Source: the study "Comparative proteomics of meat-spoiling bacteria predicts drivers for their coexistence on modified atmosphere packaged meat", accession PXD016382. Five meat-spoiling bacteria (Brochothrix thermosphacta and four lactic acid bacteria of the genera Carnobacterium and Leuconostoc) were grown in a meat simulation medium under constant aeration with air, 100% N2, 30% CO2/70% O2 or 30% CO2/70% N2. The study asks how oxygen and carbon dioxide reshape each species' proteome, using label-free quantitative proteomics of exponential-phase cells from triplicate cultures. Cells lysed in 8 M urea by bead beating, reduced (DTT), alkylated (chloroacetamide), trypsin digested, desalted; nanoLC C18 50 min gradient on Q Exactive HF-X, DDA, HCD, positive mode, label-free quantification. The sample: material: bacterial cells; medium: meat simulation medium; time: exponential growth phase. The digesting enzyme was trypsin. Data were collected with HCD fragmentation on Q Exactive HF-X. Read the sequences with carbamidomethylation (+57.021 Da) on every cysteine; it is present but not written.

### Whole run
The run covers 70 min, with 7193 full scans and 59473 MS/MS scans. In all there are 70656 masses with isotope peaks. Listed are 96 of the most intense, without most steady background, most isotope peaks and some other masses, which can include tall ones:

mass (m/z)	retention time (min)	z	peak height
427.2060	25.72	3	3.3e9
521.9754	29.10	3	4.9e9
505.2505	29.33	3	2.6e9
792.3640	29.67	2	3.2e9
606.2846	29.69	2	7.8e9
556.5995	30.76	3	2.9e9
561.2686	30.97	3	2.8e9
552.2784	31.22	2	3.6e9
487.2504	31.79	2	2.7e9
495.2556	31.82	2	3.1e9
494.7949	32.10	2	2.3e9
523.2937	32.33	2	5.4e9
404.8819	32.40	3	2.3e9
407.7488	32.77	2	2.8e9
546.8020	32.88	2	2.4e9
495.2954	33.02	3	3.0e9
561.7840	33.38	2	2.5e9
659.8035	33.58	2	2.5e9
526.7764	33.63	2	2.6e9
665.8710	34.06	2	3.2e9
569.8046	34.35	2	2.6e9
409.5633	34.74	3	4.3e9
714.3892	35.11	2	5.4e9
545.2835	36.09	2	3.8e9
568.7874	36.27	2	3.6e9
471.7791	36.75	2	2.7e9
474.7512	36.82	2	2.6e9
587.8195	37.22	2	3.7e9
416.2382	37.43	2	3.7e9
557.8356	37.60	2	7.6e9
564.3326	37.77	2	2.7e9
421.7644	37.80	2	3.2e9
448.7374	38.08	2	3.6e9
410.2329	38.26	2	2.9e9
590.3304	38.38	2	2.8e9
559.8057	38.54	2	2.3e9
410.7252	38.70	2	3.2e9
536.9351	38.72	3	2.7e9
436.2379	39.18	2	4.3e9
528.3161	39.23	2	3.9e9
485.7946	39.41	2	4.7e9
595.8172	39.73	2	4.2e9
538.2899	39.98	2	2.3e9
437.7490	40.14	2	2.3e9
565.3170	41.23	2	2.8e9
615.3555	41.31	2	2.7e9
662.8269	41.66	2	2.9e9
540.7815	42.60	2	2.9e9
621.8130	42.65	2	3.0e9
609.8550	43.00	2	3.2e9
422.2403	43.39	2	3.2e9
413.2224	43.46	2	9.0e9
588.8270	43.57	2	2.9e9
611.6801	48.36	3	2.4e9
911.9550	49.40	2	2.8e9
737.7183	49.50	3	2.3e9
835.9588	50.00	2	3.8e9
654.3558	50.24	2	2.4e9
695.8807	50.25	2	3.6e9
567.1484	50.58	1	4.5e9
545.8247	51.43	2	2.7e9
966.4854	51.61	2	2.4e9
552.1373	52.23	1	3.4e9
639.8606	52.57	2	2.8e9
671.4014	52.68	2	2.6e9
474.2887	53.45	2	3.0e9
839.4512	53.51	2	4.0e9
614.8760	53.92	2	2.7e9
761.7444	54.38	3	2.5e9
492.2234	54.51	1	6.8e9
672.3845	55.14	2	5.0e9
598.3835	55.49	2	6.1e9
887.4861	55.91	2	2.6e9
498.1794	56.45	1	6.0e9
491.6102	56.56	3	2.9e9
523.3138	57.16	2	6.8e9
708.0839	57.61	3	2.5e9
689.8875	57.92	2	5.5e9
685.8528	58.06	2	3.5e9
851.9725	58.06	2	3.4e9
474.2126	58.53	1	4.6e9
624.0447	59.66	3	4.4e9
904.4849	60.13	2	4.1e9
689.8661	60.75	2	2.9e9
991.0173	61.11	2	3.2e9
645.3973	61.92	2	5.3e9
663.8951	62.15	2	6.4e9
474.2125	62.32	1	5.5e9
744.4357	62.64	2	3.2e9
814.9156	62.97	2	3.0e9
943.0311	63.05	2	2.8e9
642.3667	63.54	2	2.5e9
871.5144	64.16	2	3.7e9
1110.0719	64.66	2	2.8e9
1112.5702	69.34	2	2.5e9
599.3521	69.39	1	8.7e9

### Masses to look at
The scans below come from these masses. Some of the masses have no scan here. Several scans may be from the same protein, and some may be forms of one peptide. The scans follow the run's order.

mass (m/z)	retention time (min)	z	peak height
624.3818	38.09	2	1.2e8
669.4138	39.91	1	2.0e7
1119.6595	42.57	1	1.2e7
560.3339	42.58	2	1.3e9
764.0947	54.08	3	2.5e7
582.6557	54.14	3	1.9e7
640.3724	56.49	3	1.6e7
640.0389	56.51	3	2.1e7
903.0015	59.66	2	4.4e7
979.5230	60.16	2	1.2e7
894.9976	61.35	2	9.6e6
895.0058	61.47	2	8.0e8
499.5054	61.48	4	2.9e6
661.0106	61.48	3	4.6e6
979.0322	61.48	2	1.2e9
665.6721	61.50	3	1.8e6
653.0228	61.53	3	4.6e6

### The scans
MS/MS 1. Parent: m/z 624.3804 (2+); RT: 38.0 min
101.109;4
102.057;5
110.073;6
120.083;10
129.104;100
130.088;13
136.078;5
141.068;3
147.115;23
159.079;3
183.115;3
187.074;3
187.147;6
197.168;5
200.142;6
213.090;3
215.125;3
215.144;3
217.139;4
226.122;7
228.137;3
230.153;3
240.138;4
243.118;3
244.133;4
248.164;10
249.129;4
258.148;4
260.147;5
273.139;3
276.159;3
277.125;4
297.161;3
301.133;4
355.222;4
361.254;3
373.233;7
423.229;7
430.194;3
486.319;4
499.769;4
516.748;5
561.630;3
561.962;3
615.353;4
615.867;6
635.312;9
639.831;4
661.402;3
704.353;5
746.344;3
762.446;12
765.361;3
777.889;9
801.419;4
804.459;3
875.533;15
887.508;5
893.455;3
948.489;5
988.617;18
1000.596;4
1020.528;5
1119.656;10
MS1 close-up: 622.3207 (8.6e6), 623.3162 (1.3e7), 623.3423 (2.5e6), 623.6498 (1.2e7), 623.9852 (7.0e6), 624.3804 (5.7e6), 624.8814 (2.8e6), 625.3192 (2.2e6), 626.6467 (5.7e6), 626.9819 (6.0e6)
Peak assignments: 101.109 -> a1+, 129.104 -> y1-H2O+, 130.088 -> y1-NH3+, 147.115 -> y1+, 230.153 -> y2-H2O+, 243.118 -> b2-NH3+, 248.164 -> y2+, 260.147 -> b2+, 355.222 -> b3-H2O+, 361.254 -> y3+, 373.233 -> b3+, 486.319 -> b4+, 615.867 -> parent-NH3++, 661.402 -> y6+, 762.446 -> y7+, 875.533 -> y8+, 887.508 -> b8+, 988.617 -> y9+, 1000.596 -> b9+, 1119.656 -> y10+
Ranked matches:
  KMILTQTALTK: 99%
Source protein: Large ribosomal subunit protein uL4 (rplD, A0A2R7ZTU5)

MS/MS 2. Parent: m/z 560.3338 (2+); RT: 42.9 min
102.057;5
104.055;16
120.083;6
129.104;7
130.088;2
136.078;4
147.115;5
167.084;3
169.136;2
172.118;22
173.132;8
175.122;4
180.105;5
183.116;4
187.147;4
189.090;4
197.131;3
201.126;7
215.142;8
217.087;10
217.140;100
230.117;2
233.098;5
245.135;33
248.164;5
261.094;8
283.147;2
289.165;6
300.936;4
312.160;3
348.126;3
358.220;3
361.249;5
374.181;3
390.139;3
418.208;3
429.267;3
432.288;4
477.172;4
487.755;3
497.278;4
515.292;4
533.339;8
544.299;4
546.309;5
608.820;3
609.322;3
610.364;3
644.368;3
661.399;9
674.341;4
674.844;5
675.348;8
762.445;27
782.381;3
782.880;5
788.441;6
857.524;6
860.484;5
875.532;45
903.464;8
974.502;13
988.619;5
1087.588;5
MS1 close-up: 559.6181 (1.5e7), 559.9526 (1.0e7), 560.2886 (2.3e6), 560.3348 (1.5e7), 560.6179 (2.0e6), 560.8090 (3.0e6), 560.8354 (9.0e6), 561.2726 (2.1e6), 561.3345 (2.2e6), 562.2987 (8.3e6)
Relative to scan 1, this peptide measures about 128.09 Da lighter. The peaks in common include that scan's y1+, y2+, y3+, y6+, y7+, y8+ and y9+. Shifted by that mass: scan 1's b3+ to 245.135 (b2+ here), b4+ to 358.220 (b3+ here).
Peak assignments: 104.055 -> imm M, 129.104 -> y1-H2O+, 130.088 -> y1-NH3+, 147.115 -> y1+, 187.147 -> int LT-CO, 197.131 -> int LT-H2O, 215.142 -> int LT, 217.140 -> a2+, 230.117 -> int TQ, 245.135 -> b2+, 248.164 -> y2+, 358.220 -> b3+, 361.249 -> y3+, 429.267 -> y8-H2O++, 432.288 -> y4+, 533.339 -> y5+, 644.368 -> y6-NH3+, 661.399 -> y6+, 762.445 -> y7+, 857.524 -> y8-H2O+, 875.532 -> y8+, 988.619 -> y9+
Ranked matches:
  MILTQTALTK: 99%
Source protein: Large ribosomal subunit protein uL4 (rplD, A0A2R7ZTU5)

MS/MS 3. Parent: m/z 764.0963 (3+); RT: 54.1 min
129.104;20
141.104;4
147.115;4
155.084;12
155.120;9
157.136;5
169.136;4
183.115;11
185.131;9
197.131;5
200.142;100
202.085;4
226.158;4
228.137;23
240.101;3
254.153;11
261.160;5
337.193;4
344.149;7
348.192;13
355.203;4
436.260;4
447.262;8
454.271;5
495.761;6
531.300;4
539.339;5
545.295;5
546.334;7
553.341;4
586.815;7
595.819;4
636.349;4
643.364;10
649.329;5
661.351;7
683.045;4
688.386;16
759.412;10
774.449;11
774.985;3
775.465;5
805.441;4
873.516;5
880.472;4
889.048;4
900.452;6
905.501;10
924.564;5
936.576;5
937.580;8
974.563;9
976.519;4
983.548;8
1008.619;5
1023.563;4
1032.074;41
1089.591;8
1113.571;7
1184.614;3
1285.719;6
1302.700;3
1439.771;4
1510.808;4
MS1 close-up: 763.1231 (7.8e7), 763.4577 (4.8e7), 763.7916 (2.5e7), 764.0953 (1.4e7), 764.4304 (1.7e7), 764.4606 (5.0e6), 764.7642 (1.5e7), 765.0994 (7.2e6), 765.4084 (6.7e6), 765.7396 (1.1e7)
Peak assignments: 129.104 -> y1-H2O+, 147.115 -> y1+, 155.084 -> int PG, 200.142 -> a2+, 202.085 -> int SN, 228.137 -> b2+, 254.153 -> int PGV, 261.160 -> y2+, 348.192 -> y3+, 355.203 -> int PGVT, 447.262 -> y4+, 454.271 -> int PGVTV, 546.334 -> y5+, 553.341 -> int PGVTVV, 688.386 -> y20+++, 774.449 -> y7+, 805.441 -> y15++, 873.516 -> y8+, 905.501 -> y17++, 974.563 -> y9+, 983.548 -> y19++, 1023.563 -> y20-NH3++, 1032.074 -> y20++, 1302.700 -> y12+, 1439.771 -> y13+, 1510.808 -> y14+
Ranked matches:
  NIPGVTVVAHDNVTVLDVVSNK: 99%
Source protein: Large ribosomal subunit protein uL4 (rplD, A0A2R7ZTU5)

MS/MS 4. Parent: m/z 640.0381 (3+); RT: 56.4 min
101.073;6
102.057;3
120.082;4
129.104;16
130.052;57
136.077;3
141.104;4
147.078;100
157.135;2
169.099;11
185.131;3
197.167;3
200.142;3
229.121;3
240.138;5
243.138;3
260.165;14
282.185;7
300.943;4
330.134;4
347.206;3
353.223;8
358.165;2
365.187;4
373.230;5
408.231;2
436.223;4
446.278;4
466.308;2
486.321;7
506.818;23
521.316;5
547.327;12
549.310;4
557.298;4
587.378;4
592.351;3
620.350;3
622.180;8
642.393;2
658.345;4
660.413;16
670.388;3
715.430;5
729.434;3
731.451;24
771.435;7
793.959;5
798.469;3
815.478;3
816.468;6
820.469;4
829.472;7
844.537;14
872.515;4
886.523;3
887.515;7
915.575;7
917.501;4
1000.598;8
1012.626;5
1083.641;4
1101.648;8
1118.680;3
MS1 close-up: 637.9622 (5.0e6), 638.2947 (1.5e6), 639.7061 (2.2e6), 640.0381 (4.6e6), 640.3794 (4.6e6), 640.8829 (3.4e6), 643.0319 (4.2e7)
Peak assignments: 101.073 -> imm Q, 102.057 -> imm E, 130.052 -> y1-NH3+, 147.078 -> y1+, 157.135 -> int AL-CO, 185.131 -> int AL, 229.121 -> int VE, 243.138 -> y2-NH3+, 260.165 -> y2+, 330.134 -> int EEA, 358.165 -> int VEE, 373.230 -> b3+, 486.321 -> b4+, 587.378 -> b5+, 715.430 -> b6+, 729.434 -> b13++, 793.959 -> b14++, 798.469 -> b7-H2O+, 816.468 -> b7+, 820.469 -> b15-H2O++, 829.472 -> b15++, 887.515 -> b8+, 917.501 -> y8+, 1000.598 -> b9+, 1083.641 -> b10-H2O+, 1101.648 -> b10+
Ranked matches:
  KMILTQTALTKVEEALQ picked at isotope +1: 99%
Source protein: Large ribosomal subunit protein uL4 (rplD, A0A2R7ZTU5)

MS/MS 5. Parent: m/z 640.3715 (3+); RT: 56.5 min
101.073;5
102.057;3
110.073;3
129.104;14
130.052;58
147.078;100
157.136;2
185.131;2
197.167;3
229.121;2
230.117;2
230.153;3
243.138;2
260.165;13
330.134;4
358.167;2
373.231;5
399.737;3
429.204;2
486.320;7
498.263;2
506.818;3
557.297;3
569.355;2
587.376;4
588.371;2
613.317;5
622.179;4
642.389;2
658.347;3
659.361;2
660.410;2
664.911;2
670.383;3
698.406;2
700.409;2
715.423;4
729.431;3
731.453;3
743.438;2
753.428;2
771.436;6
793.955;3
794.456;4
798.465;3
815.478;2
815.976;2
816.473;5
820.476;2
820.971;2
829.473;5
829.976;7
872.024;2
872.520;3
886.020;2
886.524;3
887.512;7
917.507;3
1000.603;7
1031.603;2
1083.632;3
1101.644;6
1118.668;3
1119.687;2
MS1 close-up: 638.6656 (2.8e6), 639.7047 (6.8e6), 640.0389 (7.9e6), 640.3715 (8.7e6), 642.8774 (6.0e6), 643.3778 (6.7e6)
Peak assignments: 101.073 -> imm Q, 102.057 -> imm E, 130.052 -> y1-NH3+, 147.078 -> y1+, 157.136 -> int AL-CO, 185.131 -> int AL, 229.121 -> int VE, 230.117 -> int TQ, 230.153 -> int TK, 243.138 -> y2-NH3+, 260.165 -> y2+, 330.134 -> int EEA, 358.167 -> int VEE, 373.231 -> b3+, 399.737 -> b7-H2O++, 429.204 -> int VEEA, 486.320 -> b4+, 569.355 -> b5-H2O+, 664.911 -> b12++, 698.406 -> b6-NH3+, 715.423 -> b6+, 729.431 -> b13++, 793.955 -> b14++, 794.456 -> b14++ M+1, 798.465 -> b7-H2O+, 816.473 -> b7+, 820.476 -> y15-H2O++, 820.971 -> y15-NH3++, 829.473 -> b15++, 829.976 -> b15++ M+1, 886.020 -> b16++, 886.524 -> b16++ M+1, 887.512 -> b8+, 917.507 -> y8+, 1000.603 -> b9+, 1083.632 -> b10-H2O+, 1101.644 -> b10+
Ranked matches:
  KMILTQTALTKVEEALQ picked at isotope +2: 99%
Source protein: Large ribosomal subunit protein uL4 (rplD, A0A2R7ZTU5)

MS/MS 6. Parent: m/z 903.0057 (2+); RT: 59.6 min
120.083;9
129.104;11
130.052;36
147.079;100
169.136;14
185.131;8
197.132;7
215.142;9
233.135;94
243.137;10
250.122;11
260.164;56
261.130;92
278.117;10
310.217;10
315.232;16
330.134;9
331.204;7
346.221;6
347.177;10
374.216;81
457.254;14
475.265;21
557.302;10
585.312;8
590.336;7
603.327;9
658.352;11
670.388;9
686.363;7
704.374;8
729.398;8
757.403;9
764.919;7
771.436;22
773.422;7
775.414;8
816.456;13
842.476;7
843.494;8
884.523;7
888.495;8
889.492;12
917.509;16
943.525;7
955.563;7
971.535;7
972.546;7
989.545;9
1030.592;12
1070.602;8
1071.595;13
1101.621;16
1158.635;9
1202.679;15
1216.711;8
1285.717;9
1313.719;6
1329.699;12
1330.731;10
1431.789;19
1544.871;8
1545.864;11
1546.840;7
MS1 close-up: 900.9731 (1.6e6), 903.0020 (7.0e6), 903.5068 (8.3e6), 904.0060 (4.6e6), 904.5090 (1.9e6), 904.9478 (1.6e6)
Peak assignments: 130.052 -> y1-NH3+, 147.079 -> y1+, 185.131 -> int AL, 197.132 -> b2-CH4SO+, 215.142 -> int LT, 233.135 -> a2+, 243.137 -> y2-NH3+, 260.164 -> y2+, 261.130 -> b2+, 310.217 -> b3-CH4SO+, 330.134 -> int EEA, 331.204 -> y3+, 346.221 -> a3+, 374.216 -> b3+, 457.254 -> b4-H2O+, 475.265 -> b4+, 585.312 -> b5-H2O+, 603.327 -> b5+, 686.363 -> b6-H2O+, 704.374 -> b6+, 729.398 -> b13-NH3++, 757.403 -> b7-H2O+, 773.422 -> b14++, 775.414 -> b7+, 816.456 -> y7+, 888.495 -> b8+, 917.509 -> y8+, 971.535 -> b9-H2O+, 972.546 -> b9-H2O+ M+1, 989.545 -> b9+, 1030.592 -> y9+, 1101.621 -> y10+, 1202.679 -> y11+, 1216.711 -> b11+, 1313.719 -> y12-NH3+, 1330.731 -> y12+, 1431.789 -> y13+, 1544.871 -> y14+, 1545.864 -> y14+ M+1
Ranked matches:
  M[Oxidation]ILTQTALTKVEEALQ: 99%
Source protein: Large ribosomal subunit protein uL4 (rplD, A0A2R7ZTU5)

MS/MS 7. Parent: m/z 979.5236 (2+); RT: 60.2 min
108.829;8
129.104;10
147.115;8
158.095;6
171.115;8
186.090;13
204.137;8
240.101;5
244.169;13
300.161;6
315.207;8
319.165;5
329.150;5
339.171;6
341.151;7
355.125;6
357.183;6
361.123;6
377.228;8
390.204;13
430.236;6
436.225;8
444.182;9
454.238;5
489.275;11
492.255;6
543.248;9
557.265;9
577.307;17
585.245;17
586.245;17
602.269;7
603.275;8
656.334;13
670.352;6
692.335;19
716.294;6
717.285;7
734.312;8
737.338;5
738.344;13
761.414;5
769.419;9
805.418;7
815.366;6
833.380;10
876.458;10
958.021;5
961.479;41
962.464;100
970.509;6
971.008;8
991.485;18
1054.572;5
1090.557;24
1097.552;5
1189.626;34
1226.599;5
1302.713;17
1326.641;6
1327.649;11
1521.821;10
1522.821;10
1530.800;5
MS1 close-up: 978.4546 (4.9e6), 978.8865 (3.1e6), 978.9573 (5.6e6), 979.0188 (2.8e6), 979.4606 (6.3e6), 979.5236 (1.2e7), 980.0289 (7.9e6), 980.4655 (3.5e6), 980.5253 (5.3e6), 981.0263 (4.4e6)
Peak assignments: 129.104 -> y1-H2O+, 147.115 -> y1+, 171.115 -> b2+, 244.169 -> y2+, 300.161 -> b3+, 315.207 -> y3+, 329.150 -> int AEQ, 357.183 -> int QDL, 430.236 -> y4+, 444.182 -> int AEQD, 543.248 -> b5+, 577.307 -> y5+, 656.334 -> b6+, 692.335 -> y6+, 769.419 -> b7+, 805.418 -> y7+, 876.458 -> y8+, 970.509 -> parent-H2O++, 971.008 -> parent-NH3++, 991.485 -> y9+, 1090.557 -> y10+, 1189.626 -> y11+, 1302.713 -> y12+
Ranked matches:
  VAEQDLIVVDALN[Deamidated]FDAPK: 99%
Source protein: Large ribosomal subunit protein uL4 (rplD, A0A2R7ZTU5)

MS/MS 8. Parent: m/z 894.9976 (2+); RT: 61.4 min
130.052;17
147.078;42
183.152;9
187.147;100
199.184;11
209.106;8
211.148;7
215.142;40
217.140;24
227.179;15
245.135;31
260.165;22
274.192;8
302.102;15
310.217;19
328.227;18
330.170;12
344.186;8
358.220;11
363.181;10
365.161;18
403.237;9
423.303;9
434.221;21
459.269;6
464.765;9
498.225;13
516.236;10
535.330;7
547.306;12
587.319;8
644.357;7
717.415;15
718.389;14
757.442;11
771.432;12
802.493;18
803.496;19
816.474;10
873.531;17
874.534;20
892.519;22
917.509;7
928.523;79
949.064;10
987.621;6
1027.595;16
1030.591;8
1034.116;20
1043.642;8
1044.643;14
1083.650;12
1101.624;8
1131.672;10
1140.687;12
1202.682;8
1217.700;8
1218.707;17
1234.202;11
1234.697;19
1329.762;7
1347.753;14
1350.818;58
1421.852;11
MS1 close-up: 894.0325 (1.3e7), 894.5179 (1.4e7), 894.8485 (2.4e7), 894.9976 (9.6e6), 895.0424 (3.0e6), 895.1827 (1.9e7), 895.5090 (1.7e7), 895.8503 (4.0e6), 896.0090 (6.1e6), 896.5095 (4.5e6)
Against scan 6, the neutral mass is about 16.02 Da lighter. Shared peaks include scan 6's y1+, y2+, y8+, y9+, y10+ and y11+.
Peak assignments: 130.052 -> y1-NH3+, 147.078 -> y1+, 217.140 -> a2+, 245.135 -> b2+, 260.165 -> y2+, 358.220 -> b3+, 459.269 -> b4+, 917.509 -> y8+, 1030.591 -> y9+, 1101.624 -> y10+, 1202.682 -> y11+, 1329.762 -> b12+
Ranked matches:
  MILTQTALTKVEEALQ: 90%
Source protein: Large ribosomal subunit protein uL4 (rplD, A0A2R7ZTU5)
Probably co-isolated: IITIESSGIAPAVFAGLK, charge 2, m/z 894.03; its peaks: 227.179 -> b2+, 328.227 -> b3+, 535.330 -> y5+, 802.493 -> y8+, 873.531 -> y9+, 1043.642 -> y11+, 1217.700 -> y13+

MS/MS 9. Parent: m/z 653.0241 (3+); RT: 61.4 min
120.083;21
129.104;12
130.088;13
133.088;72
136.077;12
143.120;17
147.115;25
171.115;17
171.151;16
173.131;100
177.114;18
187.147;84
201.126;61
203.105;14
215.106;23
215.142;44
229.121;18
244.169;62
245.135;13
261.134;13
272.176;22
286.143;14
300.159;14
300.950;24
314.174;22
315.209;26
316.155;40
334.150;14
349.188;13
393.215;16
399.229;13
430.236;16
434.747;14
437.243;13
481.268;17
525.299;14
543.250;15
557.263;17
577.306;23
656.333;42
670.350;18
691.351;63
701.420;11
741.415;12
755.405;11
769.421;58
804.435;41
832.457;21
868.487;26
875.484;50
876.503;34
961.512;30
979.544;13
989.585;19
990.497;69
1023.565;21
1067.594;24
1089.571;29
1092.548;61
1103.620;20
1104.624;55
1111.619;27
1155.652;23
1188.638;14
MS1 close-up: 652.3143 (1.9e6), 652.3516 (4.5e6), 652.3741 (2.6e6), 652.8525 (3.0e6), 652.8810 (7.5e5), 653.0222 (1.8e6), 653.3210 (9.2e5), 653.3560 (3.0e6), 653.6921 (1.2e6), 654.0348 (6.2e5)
Against scan 7, the neutral mass is about 0.98 Da lighter. Shared peaks include that scan's b5+, b6+, b7+, y1+, y2+, y3+, y4+ and y5+. Shifted by that mass: scan 7's y6+ to 691.351, y7+ to 804.435, y9+ to 990.497, y10+ to 1089.571, y11+ to 1188.638.
Peak assignments: 120.083 -> imm F, 129.104 -> y1-H2O+, 130.088 -> y1-NH3+, 143.120 -> a2+, 147.115 -> y1+, 171.115 -> b2+, 244.169 -> y2+, 286.143 -> int VDA, 300.159 -> b3+, 314.174 -> int VVD, 315.209 -> y3+, 399.229 -> int VDAL, 430.236 -> y4+, 543.250 -> b5+, 577.306 -> y5+, 656.333 -> b6+, 691.351 -> y6+, 769.421 -> b7+, 804.435 -> y7+, 868.487 -> b8+, 990.497 -> y9+, 1089.571 -> y10+, 1188.638 -> y11+
Ranked matches:
  VAEQDLIVVDALNFDAPK: 99%
Source protein: Large ribosomal subunit protein uL4 (rplD, A0A2R7ZTU5)

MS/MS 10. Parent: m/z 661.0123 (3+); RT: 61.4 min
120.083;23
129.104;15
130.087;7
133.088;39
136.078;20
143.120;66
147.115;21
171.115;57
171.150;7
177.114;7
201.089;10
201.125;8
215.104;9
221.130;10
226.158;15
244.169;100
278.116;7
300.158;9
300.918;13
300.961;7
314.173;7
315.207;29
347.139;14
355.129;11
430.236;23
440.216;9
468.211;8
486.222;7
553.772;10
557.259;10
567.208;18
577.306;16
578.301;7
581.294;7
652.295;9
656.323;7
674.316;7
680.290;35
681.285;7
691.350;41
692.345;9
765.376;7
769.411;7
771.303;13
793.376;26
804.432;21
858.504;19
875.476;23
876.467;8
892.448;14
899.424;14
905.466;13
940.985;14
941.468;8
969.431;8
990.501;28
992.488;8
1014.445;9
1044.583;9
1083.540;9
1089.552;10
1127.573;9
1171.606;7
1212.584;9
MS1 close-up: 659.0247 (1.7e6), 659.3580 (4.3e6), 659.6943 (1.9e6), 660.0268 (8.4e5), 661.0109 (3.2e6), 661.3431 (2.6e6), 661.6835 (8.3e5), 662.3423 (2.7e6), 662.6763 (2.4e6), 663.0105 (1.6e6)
Against scan 9, the neutral mass is about 23.96 Da heavier. The peaks in common include scan 9's y1+, y2+, y3+, y4+, y5+, y6+, y7+ and y9+. Moved by the same mass: that scan's b5+ to 567.208, b6+ to 680.290, b7+ to 793.376, b8+ to 892.448.
Peak assignments: 120.083 -> imm F, 129.104 -> y1-H2O+, 130.087 -> y1-NH3+, 143.120 -> a2+, 147.115 -> y1+, 171.115 -> b2+, 201.089 -> int AE, 215.104 -> int VD, 226.158 -> y2-H2O+, 244.169 -> y2+, 300.158 -> b3+, 314.173 -> int VVD, 315.207 -> y3+, 430.236 -> y4+, 567.208 -> b5+, 577.306 -> y5+, 652.295 -> a6+, 674.316 -> y6-NH3+, 680.290 -> b6+, 691.350 -> y6+, 793.376 -> b7+, 804.432 -> y7+, 875.476 -> y8+, 892.448 -> b8+, 941.468 -> y17++, 990.501 -> y9+, 1171.606 -> y11-NH3+
Ranked matches:
  VAEQDLIVVDALNFDAPK, carrying an aluminium ion in place of three protons (+23.958 Da) at an undetermined site: 90%
Source protein: Large ribosomal subunit protein uL4 (rplD, A0A2R7ZTU5)

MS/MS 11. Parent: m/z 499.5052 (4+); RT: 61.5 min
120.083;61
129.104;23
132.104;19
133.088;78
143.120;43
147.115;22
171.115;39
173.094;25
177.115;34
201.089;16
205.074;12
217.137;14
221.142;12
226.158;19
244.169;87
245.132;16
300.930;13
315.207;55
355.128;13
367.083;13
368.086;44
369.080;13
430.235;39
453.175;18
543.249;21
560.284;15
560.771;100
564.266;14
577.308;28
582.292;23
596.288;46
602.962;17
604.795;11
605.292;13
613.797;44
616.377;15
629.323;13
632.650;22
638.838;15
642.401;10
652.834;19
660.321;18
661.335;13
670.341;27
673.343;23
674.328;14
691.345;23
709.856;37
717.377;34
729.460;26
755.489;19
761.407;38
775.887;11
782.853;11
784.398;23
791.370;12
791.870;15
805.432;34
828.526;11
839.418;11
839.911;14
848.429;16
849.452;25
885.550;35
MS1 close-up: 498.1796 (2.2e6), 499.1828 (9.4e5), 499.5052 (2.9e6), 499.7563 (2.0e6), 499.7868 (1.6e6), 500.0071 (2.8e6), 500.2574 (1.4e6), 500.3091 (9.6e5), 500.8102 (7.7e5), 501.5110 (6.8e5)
Against scan 9, the neutral mass is about 37.94 Da heavier. The peaks in common include that scan's b2+, b5+, y1+, y2+, y3+, y4+, y5+ and y6+.
Peak assignments: 120.083 -> imm F, 129.104 -> y1-H2O+, 143.120 -> a2+, 147.115 -> y1+, 171.115 -> b2+, 226.158 -> y2-H2O+, 244.169 -> y2+, 315.207 -> y3+, 430.235 -> y4+, 543.249 -> b5+, 560.284 -> y5-NH3+, 564.266 -> y10++, 577.308 -> y5+, 604.795 -> y11-H2O++, 605.292 -> y11-H2O++ M+1, 613.797 -> y11++, 661.335 -> y12-H2O++, 670.341 -> y12++, 673.343 -> y6-H2O+, 674.328 -> y6-NH3+, 691.345 -> y6+, 775.887 -> y14-NH3++, 784.398 -> y14++, 839.418 -> y15-H2O++, 839.911 -> y15-NH3++, 848.429 -> y15++
Ranked matches:
  VAEQDLIVVDALNFDAPK and a calcium ion in place of two protons (+37.947 Da), position not fixed by the fragments: 90%
Source protein: Large ribosomal subunit protein uL4 (rplD, A0A2R7ZTU5)

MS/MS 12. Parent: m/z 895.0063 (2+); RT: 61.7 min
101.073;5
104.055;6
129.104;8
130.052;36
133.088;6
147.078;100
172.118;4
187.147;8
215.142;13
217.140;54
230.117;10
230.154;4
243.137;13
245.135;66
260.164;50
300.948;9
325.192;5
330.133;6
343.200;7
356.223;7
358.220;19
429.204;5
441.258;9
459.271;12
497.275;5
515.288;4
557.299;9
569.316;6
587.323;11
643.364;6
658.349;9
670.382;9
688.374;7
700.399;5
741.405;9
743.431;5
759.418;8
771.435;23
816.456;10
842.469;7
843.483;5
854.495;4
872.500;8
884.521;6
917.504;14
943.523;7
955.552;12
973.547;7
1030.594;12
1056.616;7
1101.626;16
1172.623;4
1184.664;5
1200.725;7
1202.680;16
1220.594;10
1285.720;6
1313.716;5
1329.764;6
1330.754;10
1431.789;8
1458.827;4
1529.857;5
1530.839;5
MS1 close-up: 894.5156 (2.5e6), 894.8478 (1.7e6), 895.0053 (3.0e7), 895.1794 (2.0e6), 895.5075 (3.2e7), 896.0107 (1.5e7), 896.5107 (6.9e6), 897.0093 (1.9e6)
The same precursor as scan 8 and at about the same time. Recurring here: scan 8's b4+, b12+, y1+, y2+, y8+, y9+, y10+ and y11+.
Peak assignments: 101.073 -> imm Q, 104.055 -> imm M, 130.052 -> y1-NH3+, 147.078 -> y1+, 187.147 -> int LT-CO, 215.142 -> int LT, 217.140 -> a2+, 230.117 -> int TQ, 230.154 -> int TK, 243.137 -> y2-NH3+, 245.135 -> b2+, 260.164 -> y2+, 325.192 -> int LTQ-H2O, 330.133 -> int EEA, 343.200 -> int LTQ, 358.220 -> b3+, 429.204 -> int VEEA, 441.258 -> b4-H2O+, 459.271 -> b4+, 569.316 -> b5-H2O+, 587.323 -> b5+, 688.374 -> b6+, 741.405 -> b7-H2O+, 759.418 -> b7+, 816.456 -> y7+, 854.495 -> b8-H2O+, 872.500 -> b8+, 917.504 -> y8+, 955.552 -> b9-H2O+, 973.547 -> b9+, 1030.594 -> y9+, 1101.626 -> y10+, 1184.664 -> y11-H2O+, 1200.725 -> b11+, 1202.680 -> y11+, 1313.716 -> y12-NH3+, 1329.764 -> b12+, 1330.754 -> y12+, 1431.789 -> y13+, 1529.857 -> b14+
Ranked matches:
  MILTQTALTKVEEALQ: 99%
Source protein: Large ribosomal subunit protein uL4 (rplD, A0A2R7ZTU5)

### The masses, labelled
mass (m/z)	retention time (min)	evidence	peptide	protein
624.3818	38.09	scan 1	KMILTQTALTK	rplD
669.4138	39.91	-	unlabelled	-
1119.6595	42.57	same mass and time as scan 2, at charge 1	MILTQTALTK	rplD
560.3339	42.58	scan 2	MILTQTALTK	rplD
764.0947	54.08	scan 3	NIPGVTVVAHDNVTVLDVVSNK	rplD
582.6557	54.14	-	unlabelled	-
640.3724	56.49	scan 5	KMILTQTALTKVEEALQ picked at isotope +2	rplD
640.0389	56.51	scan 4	KMILTQTALTKVEEALQ picked at isotope +1	rplD
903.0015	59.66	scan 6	M[Oxidation]ILTQTALTKVEEALQ	rplD
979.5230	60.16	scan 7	VAEQDLIVVDALN[Deamidated]FDAPK	rplD
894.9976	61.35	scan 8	MILTQTALTKVEEALQ	rplD
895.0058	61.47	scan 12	MILTQTALTKVEEALQ	rplD
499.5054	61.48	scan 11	VAEQDLIVVDALNFDAPK + a calcium ion in place of two protons (+37.947 Da) (site open)	rplD
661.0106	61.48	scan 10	VAEQDLIVVDALNFDAPK plus an aluminium ion in place of three protons (+23.958 Da), site not determined	rplD
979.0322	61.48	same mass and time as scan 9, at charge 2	VAEQDLIVVDALNFDAPK	rplD
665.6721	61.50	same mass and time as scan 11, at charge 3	VAEQDLIVVDALNFDAPK plus a calcium ion in place of two protons (+37.947 Da), site not determined	rplD
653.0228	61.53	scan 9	VAEQDLIVVDALNFDAPK	rplD

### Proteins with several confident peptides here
- Scans 1, 2, 3, 4, 5, 6, 7, 8, 9, 10, 11 and 12: 6 peptides of Large ribosomal subunit protein uL4 (rplD, A0A2R7ZTU5). These scans cover residues 118-135 and 169-207 of its 207 residues.